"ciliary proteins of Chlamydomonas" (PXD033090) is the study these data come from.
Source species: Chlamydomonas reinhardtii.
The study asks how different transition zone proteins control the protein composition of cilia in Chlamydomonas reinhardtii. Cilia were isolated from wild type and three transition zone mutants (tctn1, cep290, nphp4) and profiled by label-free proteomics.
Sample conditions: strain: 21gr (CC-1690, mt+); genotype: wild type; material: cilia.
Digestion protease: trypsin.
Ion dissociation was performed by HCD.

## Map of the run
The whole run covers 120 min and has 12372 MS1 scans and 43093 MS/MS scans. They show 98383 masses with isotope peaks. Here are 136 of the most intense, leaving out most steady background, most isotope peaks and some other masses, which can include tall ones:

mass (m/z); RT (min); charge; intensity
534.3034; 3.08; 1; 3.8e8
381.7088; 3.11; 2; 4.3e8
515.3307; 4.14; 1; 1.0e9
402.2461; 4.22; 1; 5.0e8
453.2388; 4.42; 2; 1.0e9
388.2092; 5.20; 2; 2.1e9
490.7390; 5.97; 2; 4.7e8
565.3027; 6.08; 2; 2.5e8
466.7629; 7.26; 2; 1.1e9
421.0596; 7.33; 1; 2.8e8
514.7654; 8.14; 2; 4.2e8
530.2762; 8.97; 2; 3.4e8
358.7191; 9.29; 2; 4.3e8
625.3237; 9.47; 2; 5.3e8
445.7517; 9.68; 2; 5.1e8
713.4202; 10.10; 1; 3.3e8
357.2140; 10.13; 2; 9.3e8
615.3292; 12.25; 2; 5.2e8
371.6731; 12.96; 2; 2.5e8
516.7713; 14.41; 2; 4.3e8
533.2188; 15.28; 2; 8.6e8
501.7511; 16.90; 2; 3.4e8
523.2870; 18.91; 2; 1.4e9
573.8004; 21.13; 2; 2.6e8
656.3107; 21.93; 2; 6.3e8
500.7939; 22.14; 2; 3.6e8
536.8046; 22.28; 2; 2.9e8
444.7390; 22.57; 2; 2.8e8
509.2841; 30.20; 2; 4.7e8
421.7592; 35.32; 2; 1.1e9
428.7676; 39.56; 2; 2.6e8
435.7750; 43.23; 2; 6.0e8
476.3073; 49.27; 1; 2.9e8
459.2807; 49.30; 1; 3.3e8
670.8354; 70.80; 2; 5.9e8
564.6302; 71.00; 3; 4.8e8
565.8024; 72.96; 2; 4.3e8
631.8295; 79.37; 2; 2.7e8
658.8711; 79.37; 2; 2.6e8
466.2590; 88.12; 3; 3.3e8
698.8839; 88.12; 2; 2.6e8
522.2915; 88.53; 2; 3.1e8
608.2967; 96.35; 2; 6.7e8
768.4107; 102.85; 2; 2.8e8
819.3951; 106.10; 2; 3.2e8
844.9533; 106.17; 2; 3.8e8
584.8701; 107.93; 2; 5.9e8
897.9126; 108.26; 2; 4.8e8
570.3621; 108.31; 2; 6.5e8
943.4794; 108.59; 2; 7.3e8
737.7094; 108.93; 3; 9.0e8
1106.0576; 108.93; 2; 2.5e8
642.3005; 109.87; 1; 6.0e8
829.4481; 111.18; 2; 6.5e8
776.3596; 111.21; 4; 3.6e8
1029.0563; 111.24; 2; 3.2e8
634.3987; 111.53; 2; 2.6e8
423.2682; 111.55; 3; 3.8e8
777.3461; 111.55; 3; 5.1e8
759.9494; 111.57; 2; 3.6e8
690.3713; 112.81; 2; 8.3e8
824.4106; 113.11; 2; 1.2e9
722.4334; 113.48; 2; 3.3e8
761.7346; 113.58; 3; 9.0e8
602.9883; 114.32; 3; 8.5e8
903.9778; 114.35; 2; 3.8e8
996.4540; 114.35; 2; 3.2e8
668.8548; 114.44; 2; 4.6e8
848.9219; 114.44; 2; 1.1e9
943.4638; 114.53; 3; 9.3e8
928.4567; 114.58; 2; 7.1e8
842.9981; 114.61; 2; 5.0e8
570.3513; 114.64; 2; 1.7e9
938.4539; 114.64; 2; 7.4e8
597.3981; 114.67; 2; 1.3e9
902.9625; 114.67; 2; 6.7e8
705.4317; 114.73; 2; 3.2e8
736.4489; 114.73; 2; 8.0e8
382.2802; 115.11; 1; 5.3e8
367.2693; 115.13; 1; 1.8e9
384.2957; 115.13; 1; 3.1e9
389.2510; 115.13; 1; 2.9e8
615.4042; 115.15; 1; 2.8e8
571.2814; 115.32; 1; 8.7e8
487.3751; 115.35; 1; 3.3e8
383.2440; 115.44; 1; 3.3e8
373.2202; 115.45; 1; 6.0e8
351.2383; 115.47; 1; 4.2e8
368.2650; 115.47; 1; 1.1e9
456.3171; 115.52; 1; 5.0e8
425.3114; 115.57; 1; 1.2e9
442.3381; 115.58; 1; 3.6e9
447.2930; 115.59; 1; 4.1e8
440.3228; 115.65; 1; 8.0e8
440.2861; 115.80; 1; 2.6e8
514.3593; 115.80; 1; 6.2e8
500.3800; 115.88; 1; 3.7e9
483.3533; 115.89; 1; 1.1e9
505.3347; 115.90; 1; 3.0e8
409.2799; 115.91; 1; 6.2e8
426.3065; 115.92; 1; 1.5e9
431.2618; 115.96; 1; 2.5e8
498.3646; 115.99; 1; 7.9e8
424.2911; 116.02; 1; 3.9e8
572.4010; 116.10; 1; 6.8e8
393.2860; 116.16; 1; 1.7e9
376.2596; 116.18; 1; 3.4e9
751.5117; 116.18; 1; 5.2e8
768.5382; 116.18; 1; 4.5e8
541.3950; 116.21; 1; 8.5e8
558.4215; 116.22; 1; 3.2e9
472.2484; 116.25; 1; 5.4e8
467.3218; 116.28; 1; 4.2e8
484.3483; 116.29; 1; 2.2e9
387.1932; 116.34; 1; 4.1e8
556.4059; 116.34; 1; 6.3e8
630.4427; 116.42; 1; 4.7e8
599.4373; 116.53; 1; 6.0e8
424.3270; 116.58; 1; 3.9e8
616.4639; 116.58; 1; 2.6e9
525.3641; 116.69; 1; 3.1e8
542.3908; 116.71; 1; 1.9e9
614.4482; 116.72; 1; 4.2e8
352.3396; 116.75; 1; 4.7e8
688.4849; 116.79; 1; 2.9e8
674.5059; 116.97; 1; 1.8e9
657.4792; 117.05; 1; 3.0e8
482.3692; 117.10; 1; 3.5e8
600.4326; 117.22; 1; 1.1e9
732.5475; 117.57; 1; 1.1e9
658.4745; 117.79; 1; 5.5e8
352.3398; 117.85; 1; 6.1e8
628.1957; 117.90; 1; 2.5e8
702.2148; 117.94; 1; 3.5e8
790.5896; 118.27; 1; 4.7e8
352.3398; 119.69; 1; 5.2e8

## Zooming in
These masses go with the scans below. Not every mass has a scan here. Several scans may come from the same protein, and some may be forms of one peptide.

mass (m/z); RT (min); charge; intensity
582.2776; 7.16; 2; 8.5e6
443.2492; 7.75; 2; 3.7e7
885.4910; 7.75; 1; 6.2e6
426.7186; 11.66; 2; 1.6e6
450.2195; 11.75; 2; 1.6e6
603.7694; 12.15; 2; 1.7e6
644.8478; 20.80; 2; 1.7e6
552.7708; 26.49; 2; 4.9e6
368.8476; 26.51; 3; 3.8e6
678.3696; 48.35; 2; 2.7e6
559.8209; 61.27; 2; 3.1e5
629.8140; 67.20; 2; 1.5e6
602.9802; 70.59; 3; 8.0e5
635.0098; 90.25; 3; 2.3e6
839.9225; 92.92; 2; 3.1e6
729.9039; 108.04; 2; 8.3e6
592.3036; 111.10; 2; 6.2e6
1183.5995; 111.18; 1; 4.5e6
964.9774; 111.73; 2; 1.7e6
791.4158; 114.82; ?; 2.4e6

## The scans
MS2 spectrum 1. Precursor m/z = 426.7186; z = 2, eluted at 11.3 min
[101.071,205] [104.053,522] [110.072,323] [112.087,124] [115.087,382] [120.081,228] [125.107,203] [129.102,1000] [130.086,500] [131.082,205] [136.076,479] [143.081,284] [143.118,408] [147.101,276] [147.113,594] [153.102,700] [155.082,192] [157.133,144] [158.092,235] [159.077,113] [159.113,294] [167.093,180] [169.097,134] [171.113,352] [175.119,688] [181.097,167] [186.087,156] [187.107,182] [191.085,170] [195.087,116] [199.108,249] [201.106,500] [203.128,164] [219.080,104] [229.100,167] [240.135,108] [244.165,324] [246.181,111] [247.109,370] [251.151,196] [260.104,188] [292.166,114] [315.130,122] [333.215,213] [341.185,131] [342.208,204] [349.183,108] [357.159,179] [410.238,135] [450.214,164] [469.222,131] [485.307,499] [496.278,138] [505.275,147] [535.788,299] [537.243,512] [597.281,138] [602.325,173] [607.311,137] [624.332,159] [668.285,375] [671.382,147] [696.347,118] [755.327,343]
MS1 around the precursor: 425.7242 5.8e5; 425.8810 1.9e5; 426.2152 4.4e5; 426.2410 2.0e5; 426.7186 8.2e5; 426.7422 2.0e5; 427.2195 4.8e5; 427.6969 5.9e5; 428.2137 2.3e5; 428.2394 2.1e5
Suggested sequence: PMQYSVK
How sure: 98%
Assignments:
- y1, 147.113
- y2, 246.181
- y3, 333.215
- y4, 496.278
- y5, 624.332
- b2, 229.100
- b3, 357.159
- y1-H2O, 129.102
- y1-NH3, 130.086
- y5-NH3, 607.311
- a2, 201.106
- Imm-Q, 101.071
- Imm-M, 104.053
- Imm-Y, 136.076

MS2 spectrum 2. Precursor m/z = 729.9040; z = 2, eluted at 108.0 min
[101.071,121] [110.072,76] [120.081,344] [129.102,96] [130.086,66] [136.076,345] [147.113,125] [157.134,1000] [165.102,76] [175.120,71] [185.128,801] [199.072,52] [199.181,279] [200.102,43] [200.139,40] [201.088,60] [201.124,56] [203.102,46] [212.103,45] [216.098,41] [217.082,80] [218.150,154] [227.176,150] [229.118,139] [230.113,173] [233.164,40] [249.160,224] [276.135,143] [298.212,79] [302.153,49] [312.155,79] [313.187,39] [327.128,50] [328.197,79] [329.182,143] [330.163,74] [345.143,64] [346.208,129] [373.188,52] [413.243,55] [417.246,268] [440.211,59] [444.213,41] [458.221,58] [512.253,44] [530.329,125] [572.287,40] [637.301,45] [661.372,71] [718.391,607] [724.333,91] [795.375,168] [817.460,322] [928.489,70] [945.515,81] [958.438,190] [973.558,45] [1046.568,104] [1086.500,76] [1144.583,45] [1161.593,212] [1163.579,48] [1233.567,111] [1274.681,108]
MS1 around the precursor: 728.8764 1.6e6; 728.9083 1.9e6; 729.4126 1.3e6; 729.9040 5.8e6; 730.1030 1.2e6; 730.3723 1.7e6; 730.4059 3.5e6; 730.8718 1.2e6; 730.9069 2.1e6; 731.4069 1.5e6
Suggested sequence: AILDTQVGMLAQAK
How sure: 99%
Assignments:
- y1, 147.113
- y2, 218.150
- y3, 346.208
- y4, 417.246
- y5, 530.329
- y6, 661.372
- y7, 718.391
- y8, 817.460
- y9, 945.515
- y10, 1046.568
- y11, 1161.593
- y12, 1274.681
- b2, 185.128
- b3, 298.212
- b4, 413.243
- y1-H2O, 129.102
- y1-NH3, 130.086
- y2-H2O, 200.139
- y2-NH3, 201.124
- y3-H2O, 328.197
- y3-NH3, 329.182
- y9-NH3, 928.489
- a2, 157.134
- internal DT-H2O, 199.072
- internal IL-CO, 199.181
- internal AQ, 200.102
- internal TQ-H2O, 212.103
- internal DT, 217.082
- internal IL, 227.176
- internal LD, 229.118
- internal TQ, 230.113
- internal GML, 302.153
- internal LDT-H2O, 312.155
- internal LAQ, 313.187
- internal DTQ-H2O, 327.128
- internal LDT, 330.163
- internal DTQ, 345.143
- internal GMLA, 373.188
- internal LDTQ, 458.221
- Imm-Q, 101.071

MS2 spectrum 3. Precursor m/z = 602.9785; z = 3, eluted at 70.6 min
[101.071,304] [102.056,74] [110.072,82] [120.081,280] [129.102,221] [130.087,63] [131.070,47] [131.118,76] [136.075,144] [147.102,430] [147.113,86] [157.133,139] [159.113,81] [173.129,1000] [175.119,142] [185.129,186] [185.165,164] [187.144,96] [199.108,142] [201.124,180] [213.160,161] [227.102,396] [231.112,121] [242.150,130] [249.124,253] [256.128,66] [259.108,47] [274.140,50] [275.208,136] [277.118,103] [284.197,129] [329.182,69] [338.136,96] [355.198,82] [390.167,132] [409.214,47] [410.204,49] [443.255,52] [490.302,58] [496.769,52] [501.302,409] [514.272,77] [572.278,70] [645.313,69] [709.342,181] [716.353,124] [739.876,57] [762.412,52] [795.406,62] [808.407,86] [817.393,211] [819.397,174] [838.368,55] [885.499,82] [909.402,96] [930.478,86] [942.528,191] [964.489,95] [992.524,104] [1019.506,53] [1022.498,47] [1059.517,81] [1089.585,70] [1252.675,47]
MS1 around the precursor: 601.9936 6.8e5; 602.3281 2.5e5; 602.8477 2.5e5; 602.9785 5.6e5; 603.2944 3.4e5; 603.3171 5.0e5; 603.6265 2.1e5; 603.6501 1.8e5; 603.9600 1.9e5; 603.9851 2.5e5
Suggested sequence: SIQPEYFGPSTVPEKK
How sure: 90%
Assignments:
- y1, 147.113
- y2, 275.208
- y4, 501.302
- y8, 885.499
- y8++, 443.255
- y9, 942.528
- y10, 1089.585
- y11, 1252.675
- y13++, 739.876
- b2, 201.124
- b3, 329.182
- y1-H2O, 129.102
- y1-NH3, 130.087
- y4-H2O++, 242.150
- y14-NH3++, 795.406
- b4-NH3, 409.214
- a2, 173.129
- internal PEK, 355.198
- internal PEY, 390.167
- Imm-Q, 101.071
- Imm-E, 102.056
- Imm-F, 120.081
- Imm-Y, 136.075
Likely co-fragmented peptide: EFVGSTQELTAMHTTR [z=3] - y1 175.119, b2 277.118, y4 514.272, y5 645.313, y6 716.353, y8 930.478

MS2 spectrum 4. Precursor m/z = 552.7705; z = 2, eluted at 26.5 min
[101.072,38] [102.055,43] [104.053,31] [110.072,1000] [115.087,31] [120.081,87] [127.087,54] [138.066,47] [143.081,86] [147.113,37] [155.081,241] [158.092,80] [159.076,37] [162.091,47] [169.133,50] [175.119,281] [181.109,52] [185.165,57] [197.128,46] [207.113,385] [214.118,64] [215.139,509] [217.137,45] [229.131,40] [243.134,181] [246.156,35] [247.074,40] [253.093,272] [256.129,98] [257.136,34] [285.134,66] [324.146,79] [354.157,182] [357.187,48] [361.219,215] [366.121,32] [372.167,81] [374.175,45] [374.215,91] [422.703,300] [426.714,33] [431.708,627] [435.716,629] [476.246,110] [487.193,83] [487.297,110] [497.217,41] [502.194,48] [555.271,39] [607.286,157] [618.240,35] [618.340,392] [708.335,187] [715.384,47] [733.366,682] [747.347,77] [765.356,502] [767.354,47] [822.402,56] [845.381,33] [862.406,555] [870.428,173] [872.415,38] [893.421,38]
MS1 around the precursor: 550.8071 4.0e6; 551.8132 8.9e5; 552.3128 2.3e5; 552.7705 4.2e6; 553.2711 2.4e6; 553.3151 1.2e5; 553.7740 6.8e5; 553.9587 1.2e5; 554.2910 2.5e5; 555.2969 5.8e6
Suggested sequence: SFHDMIQAR
How sure: 90%
Assignments:
- y1, 175.119
- y2, 246.156
- y3, 374.215
- y4, 487.297
- y5, 618.340
- y6, 733.366
- y7, 870.428
- y7++, 435.716
- b3, 372.167
- b4, 487.193
- b5, 618.240
- y1-NH3, 158.092
- y2-NH3, 229.131
- y3-NH3, 357.187
- y7-H2O++, 426.714
- b3-H2O, 354.157
- a2, 207.113
- internal DM, 247.074
- internal HD, 253.093
- internal FH, 285.134
- internal HDMI, 497.217
- Imm-Q, 101.072
- Imm-M, 104.053
- Imm-H, 110.072
- Imm-F, 120.081

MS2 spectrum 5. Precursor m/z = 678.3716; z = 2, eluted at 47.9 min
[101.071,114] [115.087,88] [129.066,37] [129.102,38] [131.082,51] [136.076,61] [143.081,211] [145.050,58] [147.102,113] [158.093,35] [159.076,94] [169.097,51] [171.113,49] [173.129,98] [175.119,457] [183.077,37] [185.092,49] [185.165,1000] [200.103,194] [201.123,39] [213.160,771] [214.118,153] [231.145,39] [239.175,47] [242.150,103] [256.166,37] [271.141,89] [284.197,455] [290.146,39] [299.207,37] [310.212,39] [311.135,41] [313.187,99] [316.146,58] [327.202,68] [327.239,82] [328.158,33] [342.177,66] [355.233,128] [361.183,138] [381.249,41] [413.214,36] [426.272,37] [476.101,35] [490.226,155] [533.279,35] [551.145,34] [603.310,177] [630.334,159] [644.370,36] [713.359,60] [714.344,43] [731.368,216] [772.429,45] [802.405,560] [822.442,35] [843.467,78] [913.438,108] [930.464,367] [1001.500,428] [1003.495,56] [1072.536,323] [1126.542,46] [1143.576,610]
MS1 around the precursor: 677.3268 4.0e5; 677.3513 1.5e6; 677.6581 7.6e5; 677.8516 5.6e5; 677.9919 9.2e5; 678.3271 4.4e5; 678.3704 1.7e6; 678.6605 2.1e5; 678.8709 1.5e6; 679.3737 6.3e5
Suggested sequence: LVAAAQAQLEADR
How sure: 99%
Assignments:
- y1, 175.119
- y2, 290.146
- y3, 361.183
- y4, 490.226
- y5, 603.310
- y6, 731.368
- y7, 802.405
- y8, 930.464
- y9, 1001.500
- y10, 1072.536
- y11, 1143.576
- b2, 213.160
- b3, 284.197
- b4, 355.233
- b5, 426.272
- y1-NH3, 158.093
- y6-H2O, 713.359
- y6-NH3, 714.344
- y8-NH3, 913.438
- y11-NH3, 1126.542
- a2, 185.165
- a4, 327.239
- internal AA-CO, 115.087
- internal AA, 143.081
- internal VA, 171.113
- internal AQ, 200.103
- internal AAA, 214.118
- internal QL, 242.150
- internal AAQ, 271.141
- internal AQL, 313.187
- internal AAAQ, 342.177
- Imm-Q, 101.071

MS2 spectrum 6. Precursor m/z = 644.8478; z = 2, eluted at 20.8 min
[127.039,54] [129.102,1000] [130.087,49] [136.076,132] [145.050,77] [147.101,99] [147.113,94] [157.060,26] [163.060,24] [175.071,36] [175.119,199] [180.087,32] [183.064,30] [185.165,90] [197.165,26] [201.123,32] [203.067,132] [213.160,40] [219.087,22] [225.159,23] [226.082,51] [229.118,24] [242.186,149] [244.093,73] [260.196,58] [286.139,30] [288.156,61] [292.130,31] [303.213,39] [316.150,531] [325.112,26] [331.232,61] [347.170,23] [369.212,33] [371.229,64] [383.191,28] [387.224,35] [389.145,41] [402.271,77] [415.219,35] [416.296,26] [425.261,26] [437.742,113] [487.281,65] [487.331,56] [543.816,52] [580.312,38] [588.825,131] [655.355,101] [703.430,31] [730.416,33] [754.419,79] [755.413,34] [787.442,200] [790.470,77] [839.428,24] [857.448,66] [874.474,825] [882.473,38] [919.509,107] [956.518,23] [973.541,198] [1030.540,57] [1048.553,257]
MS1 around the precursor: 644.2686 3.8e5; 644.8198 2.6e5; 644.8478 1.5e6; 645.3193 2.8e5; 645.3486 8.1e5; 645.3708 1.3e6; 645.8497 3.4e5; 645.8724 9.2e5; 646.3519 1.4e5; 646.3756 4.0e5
Suggested sequence: SDLVSGNEALKR
How sure: 99%
Assignments:
- y1, 175.119
- y2, 303.213
- y3, 416.296
- y4, 487.331
- y6, 730.416
- y7, 787.442
- y8, 874.474
- y8++, 437.742
- y9, 973.541
- y9++, 487.281
- y10++, 543.816
- b2, 203.067
- b3, 316.150
- b4, 415.219
- y8-NH3, 857.448
- y9-NH3, 956.518
- a2, 175.071
- a3, 288.156
- a4, 387.224
- internal LV-CO, 185.165
- internal DL-CO, 201.123
- internal LV, 213.160
- internal NE-H2O, 226.082
- internal DL, 229.118
- internal NE, 244.093
Likely co-fragmented peptide: LKEESTTVAALK [z=2] - y1 147.113, b2 242.186, y2 260.196, y3 331.232, b3 371.229, y4 402.271, y7 703.430, y8 790.470, y9 919.509, b10 1030.540, y10 1048.553

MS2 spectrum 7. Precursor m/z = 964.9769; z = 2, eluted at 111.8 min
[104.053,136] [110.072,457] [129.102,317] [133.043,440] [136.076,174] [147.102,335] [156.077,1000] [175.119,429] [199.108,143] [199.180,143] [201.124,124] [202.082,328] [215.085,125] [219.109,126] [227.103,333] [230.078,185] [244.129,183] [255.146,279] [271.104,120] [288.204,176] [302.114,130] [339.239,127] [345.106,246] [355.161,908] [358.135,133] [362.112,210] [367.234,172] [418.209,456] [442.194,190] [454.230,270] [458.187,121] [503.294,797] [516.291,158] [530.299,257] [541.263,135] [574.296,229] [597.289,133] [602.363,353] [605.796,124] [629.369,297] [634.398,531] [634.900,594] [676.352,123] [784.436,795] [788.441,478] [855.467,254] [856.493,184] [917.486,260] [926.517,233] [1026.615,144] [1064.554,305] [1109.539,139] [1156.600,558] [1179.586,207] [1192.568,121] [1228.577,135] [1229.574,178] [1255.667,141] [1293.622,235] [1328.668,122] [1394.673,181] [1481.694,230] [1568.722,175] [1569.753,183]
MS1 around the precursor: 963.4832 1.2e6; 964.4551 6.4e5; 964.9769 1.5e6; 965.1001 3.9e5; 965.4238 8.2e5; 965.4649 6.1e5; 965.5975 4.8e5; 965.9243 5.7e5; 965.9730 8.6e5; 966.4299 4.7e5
Suggested sequence: MTSPEQVTEAAPLGVYVH
How sure: 99%
Assignments:
- y1, 156.077
- y2, 255.146
- y3, 418.209
- y5, 574.296
- y7, 784.436
- y8, 855.467
- y9, 926.517
- y11, 1156.600
- y12, 1255.667
- b2-H2O, 215.085
- b3-H2O, 302.114
- b14-H2O, 1394.673
- internal PEQ, 355.161
- internal PLGV, 367.234
- internal SPEQ, 442.194
- internal PEQV, 454.230
- internal PLGVY, 530.299
- internal PLGVYV, 629.369
- Imm-M, 104.053
- Imm-H, 110.072
- Imm-Y, 136.076

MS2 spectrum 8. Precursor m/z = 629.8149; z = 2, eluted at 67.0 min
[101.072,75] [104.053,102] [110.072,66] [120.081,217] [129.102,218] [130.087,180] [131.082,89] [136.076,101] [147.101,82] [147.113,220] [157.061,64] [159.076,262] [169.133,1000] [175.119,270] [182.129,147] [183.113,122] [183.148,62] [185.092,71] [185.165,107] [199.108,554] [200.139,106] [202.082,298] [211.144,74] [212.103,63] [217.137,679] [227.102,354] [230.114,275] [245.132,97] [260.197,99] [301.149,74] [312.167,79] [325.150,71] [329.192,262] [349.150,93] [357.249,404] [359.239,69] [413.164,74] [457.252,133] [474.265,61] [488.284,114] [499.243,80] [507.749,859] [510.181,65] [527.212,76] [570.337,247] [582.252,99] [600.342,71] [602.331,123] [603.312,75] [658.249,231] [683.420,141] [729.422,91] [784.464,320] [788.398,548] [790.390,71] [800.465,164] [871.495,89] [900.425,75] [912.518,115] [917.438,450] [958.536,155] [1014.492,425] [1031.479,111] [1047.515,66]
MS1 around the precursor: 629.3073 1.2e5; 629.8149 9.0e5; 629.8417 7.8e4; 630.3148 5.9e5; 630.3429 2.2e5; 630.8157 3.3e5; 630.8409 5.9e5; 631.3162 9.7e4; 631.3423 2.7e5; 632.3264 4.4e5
Suggested sequence: LMPEGENMPLK
How sure: 99%
Assignments:
- y1, 147.113
- y2, 260.197
- y3, 357.249
- y4, 488.284
- y5, 602.331
- y7, 788.398
- y8, 917.438
- y9, 1014.492
- y9++, 507.749
- b2, 245.132
- y1-H2O, 129.102
- y1-NH3, 130.087
- a2, 217.137
- internal PEGE, 413.164
- internal PEGEN, 527.212
- internal PEGENM, 658.249
- Imm-M, 104.053

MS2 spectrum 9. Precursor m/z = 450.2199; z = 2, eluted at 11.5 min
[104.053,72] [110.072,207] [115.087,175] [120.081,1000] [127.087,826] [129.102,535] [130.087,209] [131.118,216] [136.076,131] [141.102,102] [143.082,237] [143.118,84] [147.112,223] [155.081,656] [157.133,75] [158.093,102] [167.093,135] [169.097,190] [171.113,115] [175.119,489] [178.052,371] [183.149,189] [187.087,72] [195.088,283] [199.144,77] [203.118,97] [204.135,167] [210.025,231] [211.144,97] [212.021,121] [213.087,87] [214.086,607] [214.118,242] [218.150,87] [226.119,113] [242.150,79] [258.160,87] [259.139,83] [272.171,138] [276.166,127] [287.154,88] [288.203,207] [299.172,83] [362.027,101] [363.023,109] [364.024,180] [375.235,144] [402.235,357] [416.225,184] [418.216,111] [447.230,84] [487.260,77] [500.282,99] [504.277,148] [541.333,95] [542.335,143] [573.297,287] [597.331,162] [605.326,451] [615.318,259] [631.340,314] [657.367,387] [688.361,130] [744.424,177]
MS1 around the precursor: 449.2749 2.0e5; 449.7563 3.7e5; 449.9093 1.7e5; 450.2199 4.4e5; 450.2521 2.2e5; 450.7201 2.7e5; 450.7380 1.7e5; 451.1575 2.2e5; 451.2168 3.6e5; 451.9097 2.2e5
Suggested sequence: FM(ox)TEVTR
How sure: 99%
Assignments:
- y1, 175.119
- y2, 276.166
- y3, 375.235
- y4, 504.277
- y5, 605.326
- y1-NH3, 158.093
- y2-NH3, 259.139
- y6-CH4SO, 688.361
- prec-CH4SO++, 418.216
- Imm-M, 104.053
- Imm-F, 120.081

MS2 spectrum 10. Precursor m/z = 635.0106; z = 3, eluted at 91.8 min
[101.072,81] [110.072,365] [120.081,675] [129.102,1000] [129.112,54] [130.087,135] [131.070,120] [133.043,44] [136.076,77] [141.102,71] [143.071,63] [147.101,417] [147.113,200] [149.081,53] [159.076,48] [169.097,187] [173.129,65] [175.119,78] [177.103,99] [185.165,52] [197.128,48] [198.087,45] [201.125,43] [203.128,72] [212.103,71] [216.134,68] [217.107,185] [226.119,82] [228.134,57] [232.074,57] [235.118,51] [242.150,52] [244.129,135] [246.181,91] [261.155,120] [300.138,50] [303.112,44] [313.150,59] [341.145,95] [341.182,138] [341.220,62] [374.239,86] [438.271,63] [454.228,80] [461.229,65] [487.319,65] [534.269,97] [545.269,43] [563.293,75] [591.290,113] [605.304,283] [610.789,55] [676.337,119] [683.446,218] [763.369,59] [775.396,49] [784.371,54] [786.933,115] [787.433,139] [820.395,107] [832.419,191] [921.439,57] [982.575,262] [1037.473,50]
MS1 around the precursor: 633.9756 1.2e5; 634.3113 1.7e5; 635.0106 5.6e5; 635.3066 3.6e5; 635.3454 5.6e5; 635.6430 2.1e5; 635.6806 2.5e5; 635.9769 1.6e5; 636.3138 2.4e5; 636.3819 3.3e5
Suggested sequence: DSKPNELHPAMPVLQVK
How sure: 98%
Assignments:
- y1, 147.113
- y2, 246.181
- y3, 374.239
- y4, 487.319
- y6, 683.446
- y9, 982.575
- y14++, 786.933
- b8, 921.439
- b8++, 461.229
- b10++, 545.269
- b11++, 610.789
- y1-H2O, 129.102
- y1-NH3, 130.087
- b3-H2O, 313.150
- internal PAM, 300.138
- internal PNE, 341.145
- internal VLQ, 341.220
- internal PVLQ, 438.271
- internal PNEL, 454.228
- internal PNELH, 591.290
- Imm-Q, 101.072
- Imm-H, 110.072
- y14++ 13C, 787.433

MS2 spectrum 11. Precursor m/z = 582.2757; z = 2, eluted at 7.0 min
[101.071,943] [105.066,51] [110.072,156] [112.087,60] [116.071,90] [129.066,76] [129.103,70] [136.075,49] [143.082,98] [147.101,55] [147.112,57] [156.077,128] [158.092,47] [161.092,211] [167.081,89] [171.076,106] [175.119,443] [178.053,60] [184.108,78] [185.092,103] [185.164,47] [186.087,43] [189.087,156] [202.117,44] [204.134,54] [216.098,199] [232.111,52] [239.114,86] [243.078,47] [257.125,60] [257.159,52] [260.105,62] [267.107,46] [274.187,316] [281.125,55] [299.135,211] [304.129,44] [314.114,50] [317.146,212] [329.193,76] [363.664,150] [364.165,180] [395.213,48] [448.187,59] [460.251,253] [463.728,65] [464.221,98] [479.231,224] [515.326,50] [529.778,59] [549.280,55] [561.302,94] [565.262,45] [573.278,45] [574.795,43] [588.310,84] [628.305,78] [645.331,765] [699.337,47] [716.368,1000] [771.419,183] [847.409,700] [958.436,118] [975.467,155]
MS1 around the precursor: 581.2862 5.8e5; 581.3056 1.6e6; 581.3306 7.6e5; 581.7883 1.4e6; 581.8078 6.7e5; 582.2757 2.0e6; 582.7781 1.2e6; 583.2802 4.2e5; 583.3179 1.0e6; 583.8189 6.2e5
Suggested sequence: TSQMAGQGEVR
How sure: 90%
Assignments:
- y1, 175.119
- y2, 274.187
- y4, 460.251
- y5, 588.310
- y6, 645.331
- y7, 716.368
- y8, 847.409
- y9, 975.467
- b2, 189.087
- b3, 317.146
- b4, 448.187
- y1-NH3, 158.092
- y2-NH3, 257.159
- y6-NH3, 628.305
- y7-NH3, 699.337
- y9-NH3, 958.436
- y9-H2O++, 479.231
- b2-H2O, 171.076
- b3-H2O, 299.135
- a2, 161.092
- internal AG, 129.066
- internal GQ, 186.087
- internal SQ, 216.098
- internal QM-CO, 232.111
- internal AGQ, 257.125
- internal QM, 260.105
- Imm-Q, 101.071
- Imm-R-NH3, 112.087

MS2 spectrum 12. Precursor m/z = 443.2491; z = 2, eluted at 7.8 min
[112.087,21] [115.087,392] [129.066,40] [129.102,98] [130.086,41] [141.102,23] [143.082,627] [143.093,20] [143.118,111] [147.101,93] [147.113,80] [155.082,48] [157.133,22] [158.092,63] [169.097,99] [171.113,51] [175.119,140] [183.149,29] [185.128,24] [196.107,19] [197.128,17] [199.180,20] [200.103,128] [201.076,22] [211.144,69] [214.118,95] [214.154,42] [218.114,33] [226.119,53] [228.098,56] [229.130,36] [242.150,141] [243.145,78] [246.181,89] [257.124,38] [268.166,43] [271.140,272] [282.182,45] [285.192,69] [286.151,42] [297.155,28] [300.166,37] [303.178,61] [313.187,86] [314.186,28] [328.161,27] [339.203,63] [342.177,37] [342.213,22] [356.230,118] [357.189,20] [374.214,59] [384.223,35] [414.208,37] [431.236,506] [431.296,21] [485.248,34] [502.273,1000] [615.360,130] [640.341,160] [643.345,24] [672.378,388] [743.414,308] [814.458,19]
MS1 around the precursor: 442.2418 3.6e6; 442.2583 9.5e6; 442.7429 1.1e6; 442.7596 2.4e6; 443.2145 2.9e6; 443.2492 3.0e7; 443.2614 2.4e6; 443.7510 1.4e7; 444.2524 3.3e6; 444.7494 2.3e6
Suggested sequence: AAAGIAGAGAR
How sure: 90%
Assignments:
- y1, 175.119
- y3, 303.178
- y4, 374.214
- y5, 431.236
- y6, 502.273
- y7, 615.360
- y8, 672.378
- y9, 743.414
- y10, 814.458
- b2, 143.082
- b3, 214.118
- b4, 271.140
- b5, 384.223
- b9, 640.341
- y1-NH3, 158.092
- y2-NH3, 229.130
- y3-NH3, 286.151
- y4-NH3, 357.189
- y5-NH3, 414.208
- y6-NH3, 485.248
- b3-H2O, 196.107
- a2, 115.087
- a4, 243.145
- a5, 356.230
- internal AG, 129.066
- internal GI-CO, 143.118
- internal IA-CO, 157.133
- internal GI, 171.113
- internal IA, 185.128
- internal AAG, 200.103
- internal AGI, 242.150
- internal AGAG, 257.124
- internal AAGI, 313.187
- Imm-R-NH3, 112.087

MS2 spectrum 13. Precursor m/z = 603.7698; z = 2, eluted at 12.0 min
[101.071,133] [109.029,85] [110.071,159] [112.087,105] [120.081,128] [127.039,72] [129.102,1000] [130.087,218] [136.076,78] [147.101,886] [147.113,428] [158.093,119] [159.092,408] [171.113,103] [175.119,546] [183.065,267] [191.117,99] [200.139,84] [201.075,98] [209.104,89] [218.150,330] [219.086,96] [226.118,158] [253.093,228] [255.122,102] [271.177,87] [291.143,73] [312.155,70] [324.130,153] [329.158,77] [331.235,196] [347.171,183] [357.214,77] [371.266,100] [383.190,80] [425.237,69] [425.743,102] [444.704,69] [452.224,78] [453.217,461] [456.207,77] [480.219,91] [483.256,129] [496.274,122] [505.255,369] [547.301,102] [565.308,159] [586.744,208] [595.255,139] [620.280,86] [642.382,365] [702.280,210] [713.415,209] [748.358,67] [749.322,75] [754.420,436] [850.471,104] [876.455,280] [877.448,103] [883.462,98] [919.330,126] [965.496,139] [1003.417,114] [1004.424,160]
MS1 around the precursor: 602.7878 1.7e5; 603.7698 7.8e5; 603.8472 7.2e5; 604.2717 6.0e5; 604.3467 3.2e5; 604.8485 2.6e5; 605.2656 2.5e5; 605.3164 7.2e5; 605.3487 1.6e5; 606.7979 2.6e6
Suggested sequence: WDREDGC(cam)LR
How sure: 99%
Assignments:
- y1, 175.119
- y4, 505.255
- y5, 620.280
- y6, 749.322
- y7++, 453.217
- b5, 702.280
- b7, 919.330
- y1-NH3, 158.093
- y2-NH3, 271.177
- y7-NH3++, 444.704
- y8-NH3, 1003.417
- prec-NH3++, 595.255
- Imm-R-NH3, 112.087
- Imm-W, 159.092
Likely co-fragmented peptide: LKDHAPVDIAK [z=2] - y1 147.113, y2 218.150, y3 331.235, b3 357.214, b5 565.308, y6 642.382, y7 713.415, y8 850.471, b8 876.455, y9 965.496

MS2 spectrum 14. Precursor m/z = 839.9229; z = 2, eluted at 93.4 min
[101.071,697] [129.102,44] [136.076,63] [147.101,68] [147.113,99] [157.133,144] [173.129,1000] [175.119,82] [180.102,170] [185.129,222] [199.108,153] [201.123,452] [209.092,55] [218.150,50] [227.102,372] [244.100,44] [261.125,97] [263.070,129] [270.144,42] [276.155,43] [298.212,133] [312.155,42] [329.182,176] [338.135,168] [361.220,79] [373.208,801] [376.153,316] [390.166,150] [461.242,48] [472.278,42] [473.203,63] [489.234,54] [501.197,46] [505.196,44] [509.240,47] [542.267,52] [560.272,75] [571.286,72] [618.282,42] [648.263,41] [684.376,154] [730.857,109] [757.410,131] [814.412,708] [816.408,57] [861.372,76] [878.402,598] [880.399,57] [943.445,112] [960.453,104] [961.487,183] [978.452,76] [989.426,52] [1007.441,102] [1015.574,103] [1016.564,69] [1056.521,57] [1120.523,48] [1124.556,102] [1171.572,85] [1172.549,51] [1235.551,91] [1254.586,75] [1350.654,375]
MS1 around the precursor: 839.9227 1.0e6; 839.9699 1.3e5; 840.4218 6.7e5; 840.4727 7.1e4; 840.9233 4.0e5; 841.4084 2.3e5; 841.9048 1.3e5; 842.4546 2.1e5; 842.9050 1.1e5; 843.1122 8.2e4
Compared with scan 3, this peptide measures about 128.08 Da lighter. Recurring here: that scan's b2, b3 and y1. Moved by the same mass: scan 3's y8 to 757.410 (y7 here).
Suggested sequence: SIQPEYFGPSTVPEK
How sure: 99%
Assignments:
- y1, 147.113
- y2, 276.155
- y3, 373.208
- y4, 472.278
- y7, 757.410
- y10, 1124.556
- y12, 1350.654
- b2, 201.123
- b3, 329.182
- y1-H2O, 129.102
- y13-H2O++, 730.857
- b3-NH3, 312.155
- a2, 173.129
- internal PEY, 390.166
- Imm-Q, 101.071
- Imm-Y, 136.076
Likely co-fragmented peptide: AILM(ox)DLEPGTM(ox)DSVR [z=2] - y1 175.119, b2 185.129, b3 298.212, y3 361.220, b5 560.272, y8 878.402, y9 1007.441, y11 1235.551

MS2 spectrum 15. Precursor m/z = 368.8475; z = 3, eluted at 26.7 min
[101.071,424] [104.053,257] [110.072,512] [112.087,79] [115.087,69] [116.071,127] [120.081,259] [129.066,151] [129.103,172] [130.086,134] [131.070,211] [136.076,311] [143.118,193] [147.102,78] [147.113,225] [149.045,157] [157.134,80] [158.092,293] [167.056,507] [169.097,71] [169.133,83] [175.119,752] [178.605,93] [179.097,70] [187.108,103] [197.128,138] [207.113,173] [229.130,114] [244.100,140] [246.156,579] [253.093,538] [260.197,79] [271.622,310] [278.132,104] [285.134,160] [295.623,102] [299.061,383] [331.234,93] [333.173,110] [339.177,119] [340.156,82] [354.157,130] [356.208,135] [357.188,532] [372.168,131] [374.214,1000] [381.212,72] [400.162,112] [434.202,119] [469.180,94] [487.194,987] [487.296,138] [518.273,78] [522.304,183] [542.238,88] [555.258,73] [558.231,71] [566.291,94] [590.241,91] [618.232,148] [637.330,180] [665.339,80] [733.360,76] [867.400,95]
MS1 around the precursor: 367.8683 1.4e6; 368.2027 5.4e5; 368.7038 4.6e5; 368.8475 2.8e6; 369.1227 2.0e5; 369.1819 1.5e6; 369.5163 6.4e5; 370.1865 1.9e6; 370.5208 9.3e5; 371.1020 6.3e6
The same neutral mass as scan 4, at another charge and at about the same time. Shared peaks include scan 4's b3, b4, b5, y1, y2, y3, y4 and y6.
Suggested sequence: SFHDMIQAR
How sure: 99%
Assignments:
- y1, 175.119
- y2, 246.156
- y3, 374.214
- y4, 487.296
- y6, 733.360
- b3, 372.168
- b4, 487.194
- b4++, 244.100
- b5, 618.232
- y1-NH3, 158.092
- y2-NH3, 229.130
- y3-NH3, 357.188
- y3-NH3++, 179.097
- b3-H2O, 354.157
- b4-H2O, 469.180
- a2, 207.113
- a5, 590.241
- internal HD, 253.093
- internal FH, 285.134
- internal FHD, 400.162
- Imm-Q, 101.071
- Imm-M, 104.053
- Imm-H, 110.072
- Imm-R-NH3, 112.087
- Imm-F, 120.081

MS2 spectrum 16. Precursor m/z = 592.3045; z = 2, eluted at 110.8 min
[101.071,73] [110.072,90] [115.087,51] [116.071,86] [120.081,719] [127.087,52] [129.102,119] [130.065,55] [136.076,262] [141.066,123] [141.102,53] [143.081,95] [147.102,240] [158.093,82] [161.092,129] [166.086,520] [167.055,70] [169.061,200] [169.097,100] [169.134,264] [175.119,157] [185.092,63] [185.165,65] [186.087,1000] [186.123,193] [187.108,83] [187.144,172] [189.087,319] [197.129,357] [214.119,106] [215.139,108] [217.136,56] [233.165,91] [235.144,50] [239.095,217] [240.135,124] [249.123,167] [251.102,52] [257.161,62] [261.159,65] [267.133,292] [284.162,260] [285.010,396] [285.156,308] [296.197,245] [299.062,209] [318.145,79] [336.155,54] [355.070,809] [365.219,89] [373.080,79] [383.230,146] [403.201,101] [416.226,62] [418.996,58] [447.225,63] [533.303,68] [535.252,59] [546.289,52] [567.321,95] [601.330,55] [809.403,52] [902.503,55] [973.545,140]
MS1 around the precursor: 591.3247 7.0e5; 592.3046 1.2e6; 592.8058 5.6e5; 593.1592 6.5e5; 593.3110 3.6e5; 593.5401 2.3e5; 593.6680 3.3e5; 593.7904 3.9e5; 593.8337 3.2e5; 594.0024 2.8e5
Suggested sequence: ANVYSPVVSTF
How sure: 99%
Assignments:
- y1, 166.086
- y2, 267.133
- b2, 186.087
- b3, 285.156
- b5, 535.252
- y2-H2O, 249.123
- y3-H2O, 336.155
- b2-NH3, 169.061
- a2, 158.093
- a3, 257.161
- internal SPV, 284.162
- internal PVV, 296.197
- internal SPVV, 383.230
- internal VYSP, 447.225
- Imm-F, 120.081
- Imm-Y, 136.076

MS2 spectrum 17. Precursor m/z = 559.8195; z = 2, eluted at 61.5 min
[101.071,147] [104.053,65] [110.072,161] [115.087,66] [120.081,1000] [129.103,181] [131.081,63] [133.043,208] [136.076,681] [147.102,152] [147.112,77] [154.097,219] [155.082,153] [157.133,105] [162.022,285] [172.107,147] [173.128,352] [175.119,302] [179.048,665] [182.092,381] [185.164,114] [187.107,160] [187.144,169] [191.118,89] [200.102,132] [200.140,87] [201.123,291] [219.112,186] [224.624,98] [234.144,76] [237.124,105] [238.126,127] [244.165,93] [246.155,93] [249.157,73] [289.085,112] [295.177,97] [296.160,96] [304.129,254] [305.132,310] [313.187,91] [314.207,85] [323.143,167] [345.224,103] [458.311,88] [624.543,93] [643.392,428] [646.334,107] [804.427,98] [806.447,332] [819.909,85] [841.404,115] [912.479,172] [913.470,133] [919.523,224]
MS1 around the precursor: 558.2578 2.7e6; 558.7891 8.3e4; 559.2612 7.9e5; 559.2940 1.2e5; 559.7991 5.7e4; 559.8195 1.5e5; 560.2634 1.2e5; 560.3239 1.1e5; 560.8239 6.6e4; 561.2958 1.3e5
Suggested sequence: QALYGQLVAR
How sure: 99%
Assignments:
- y1, 175.119
- y2, 246.155
- y3, 345.224
- y4, 458.311
- y6, 643.392
- y7, 806.447
- y8, 919.523
- b2, 200.102
- b3, 313.187
- b2-H2O, 182.092
- b3-H2O, 295.177
- b3-NH3, 296.160
- a1, 101.071
- a2, 172.107
- Imm-Y, 136.076

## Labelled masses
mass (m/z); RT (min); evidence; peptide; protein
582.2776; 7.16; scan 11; TSQMAGQGEVR; Uncharacterized protein (A8J0X0)
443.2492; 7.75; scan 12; AAAGIAGAGAR; -
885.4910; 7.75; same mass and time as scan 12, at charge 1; AAAGIAGAGAR; -
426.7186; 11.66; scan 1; PMQYSVK; Uncharacterized protein (A8J0X0)
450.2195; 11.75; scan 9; FM(ox)TEVTR; ODA11
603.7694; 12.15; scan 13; WDREDGC(cam)LR; ODA11
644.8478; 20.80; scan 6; SDLVSGNEALKR; Uncharacterized protein (A8J0X0)
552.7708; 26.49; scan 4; SFHDMIQAR; Uncharacterized protein (A8J0X0)
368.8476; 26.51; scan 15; SFHDMIQAR; Uncharacterized protein (A8J0X0)
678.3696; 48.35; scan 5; LVAAAQAQLEADR; Uncharacterized protein (A8J0X0)
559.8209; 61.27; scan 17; QALYGQLVAR; Aspartate aminotransferase (A8J129)
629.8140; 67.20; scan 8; LMPEGENMPLK; Uncharacterized protein (A8I6D1)
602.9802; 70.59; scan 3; SIQPEYFGPSTVPEKK; Uncharacterized protein (A8J0X0)
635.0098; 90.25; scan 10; DSKPNELHPAMPVLQVK; ODA11
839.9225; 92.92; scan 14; SIQPEYFGPSTVPEK; Uncharacterized protein (A8J0X0)
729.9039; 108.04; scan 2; AILDTQVGMLAQAK; Uncharacterized protein (A8J0X0)
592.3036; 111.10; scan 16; ANVYSPVVSTF; ODA11
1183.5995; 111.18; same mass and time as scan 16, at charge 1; ANVYSPVVSTF; ODA11
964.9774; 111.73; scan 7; MTSPEQVTEAAPLGVYVH; ODA11
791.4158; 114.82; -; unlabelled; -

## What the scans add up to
- Scans 1, 2, 3, 4, 5, 6, 11, 14 and 15: 8 peptides of Uncharacterized protein (CHLRE_02g145850v5, A8J0X0). These scans cover residues 41-56, 84-94, 153-166, 234-246, 309-317, 367-378 and 467-473 of its 475 residues.
- Scans 7, 9, 10, 13 and 16: 5 peptides of Dynein alpha chain, flagellar outer arm (ODA11, Q39610). These scans cover residues 4381-4405, 4414-4439 and 4463-4473 of its 4499 residues.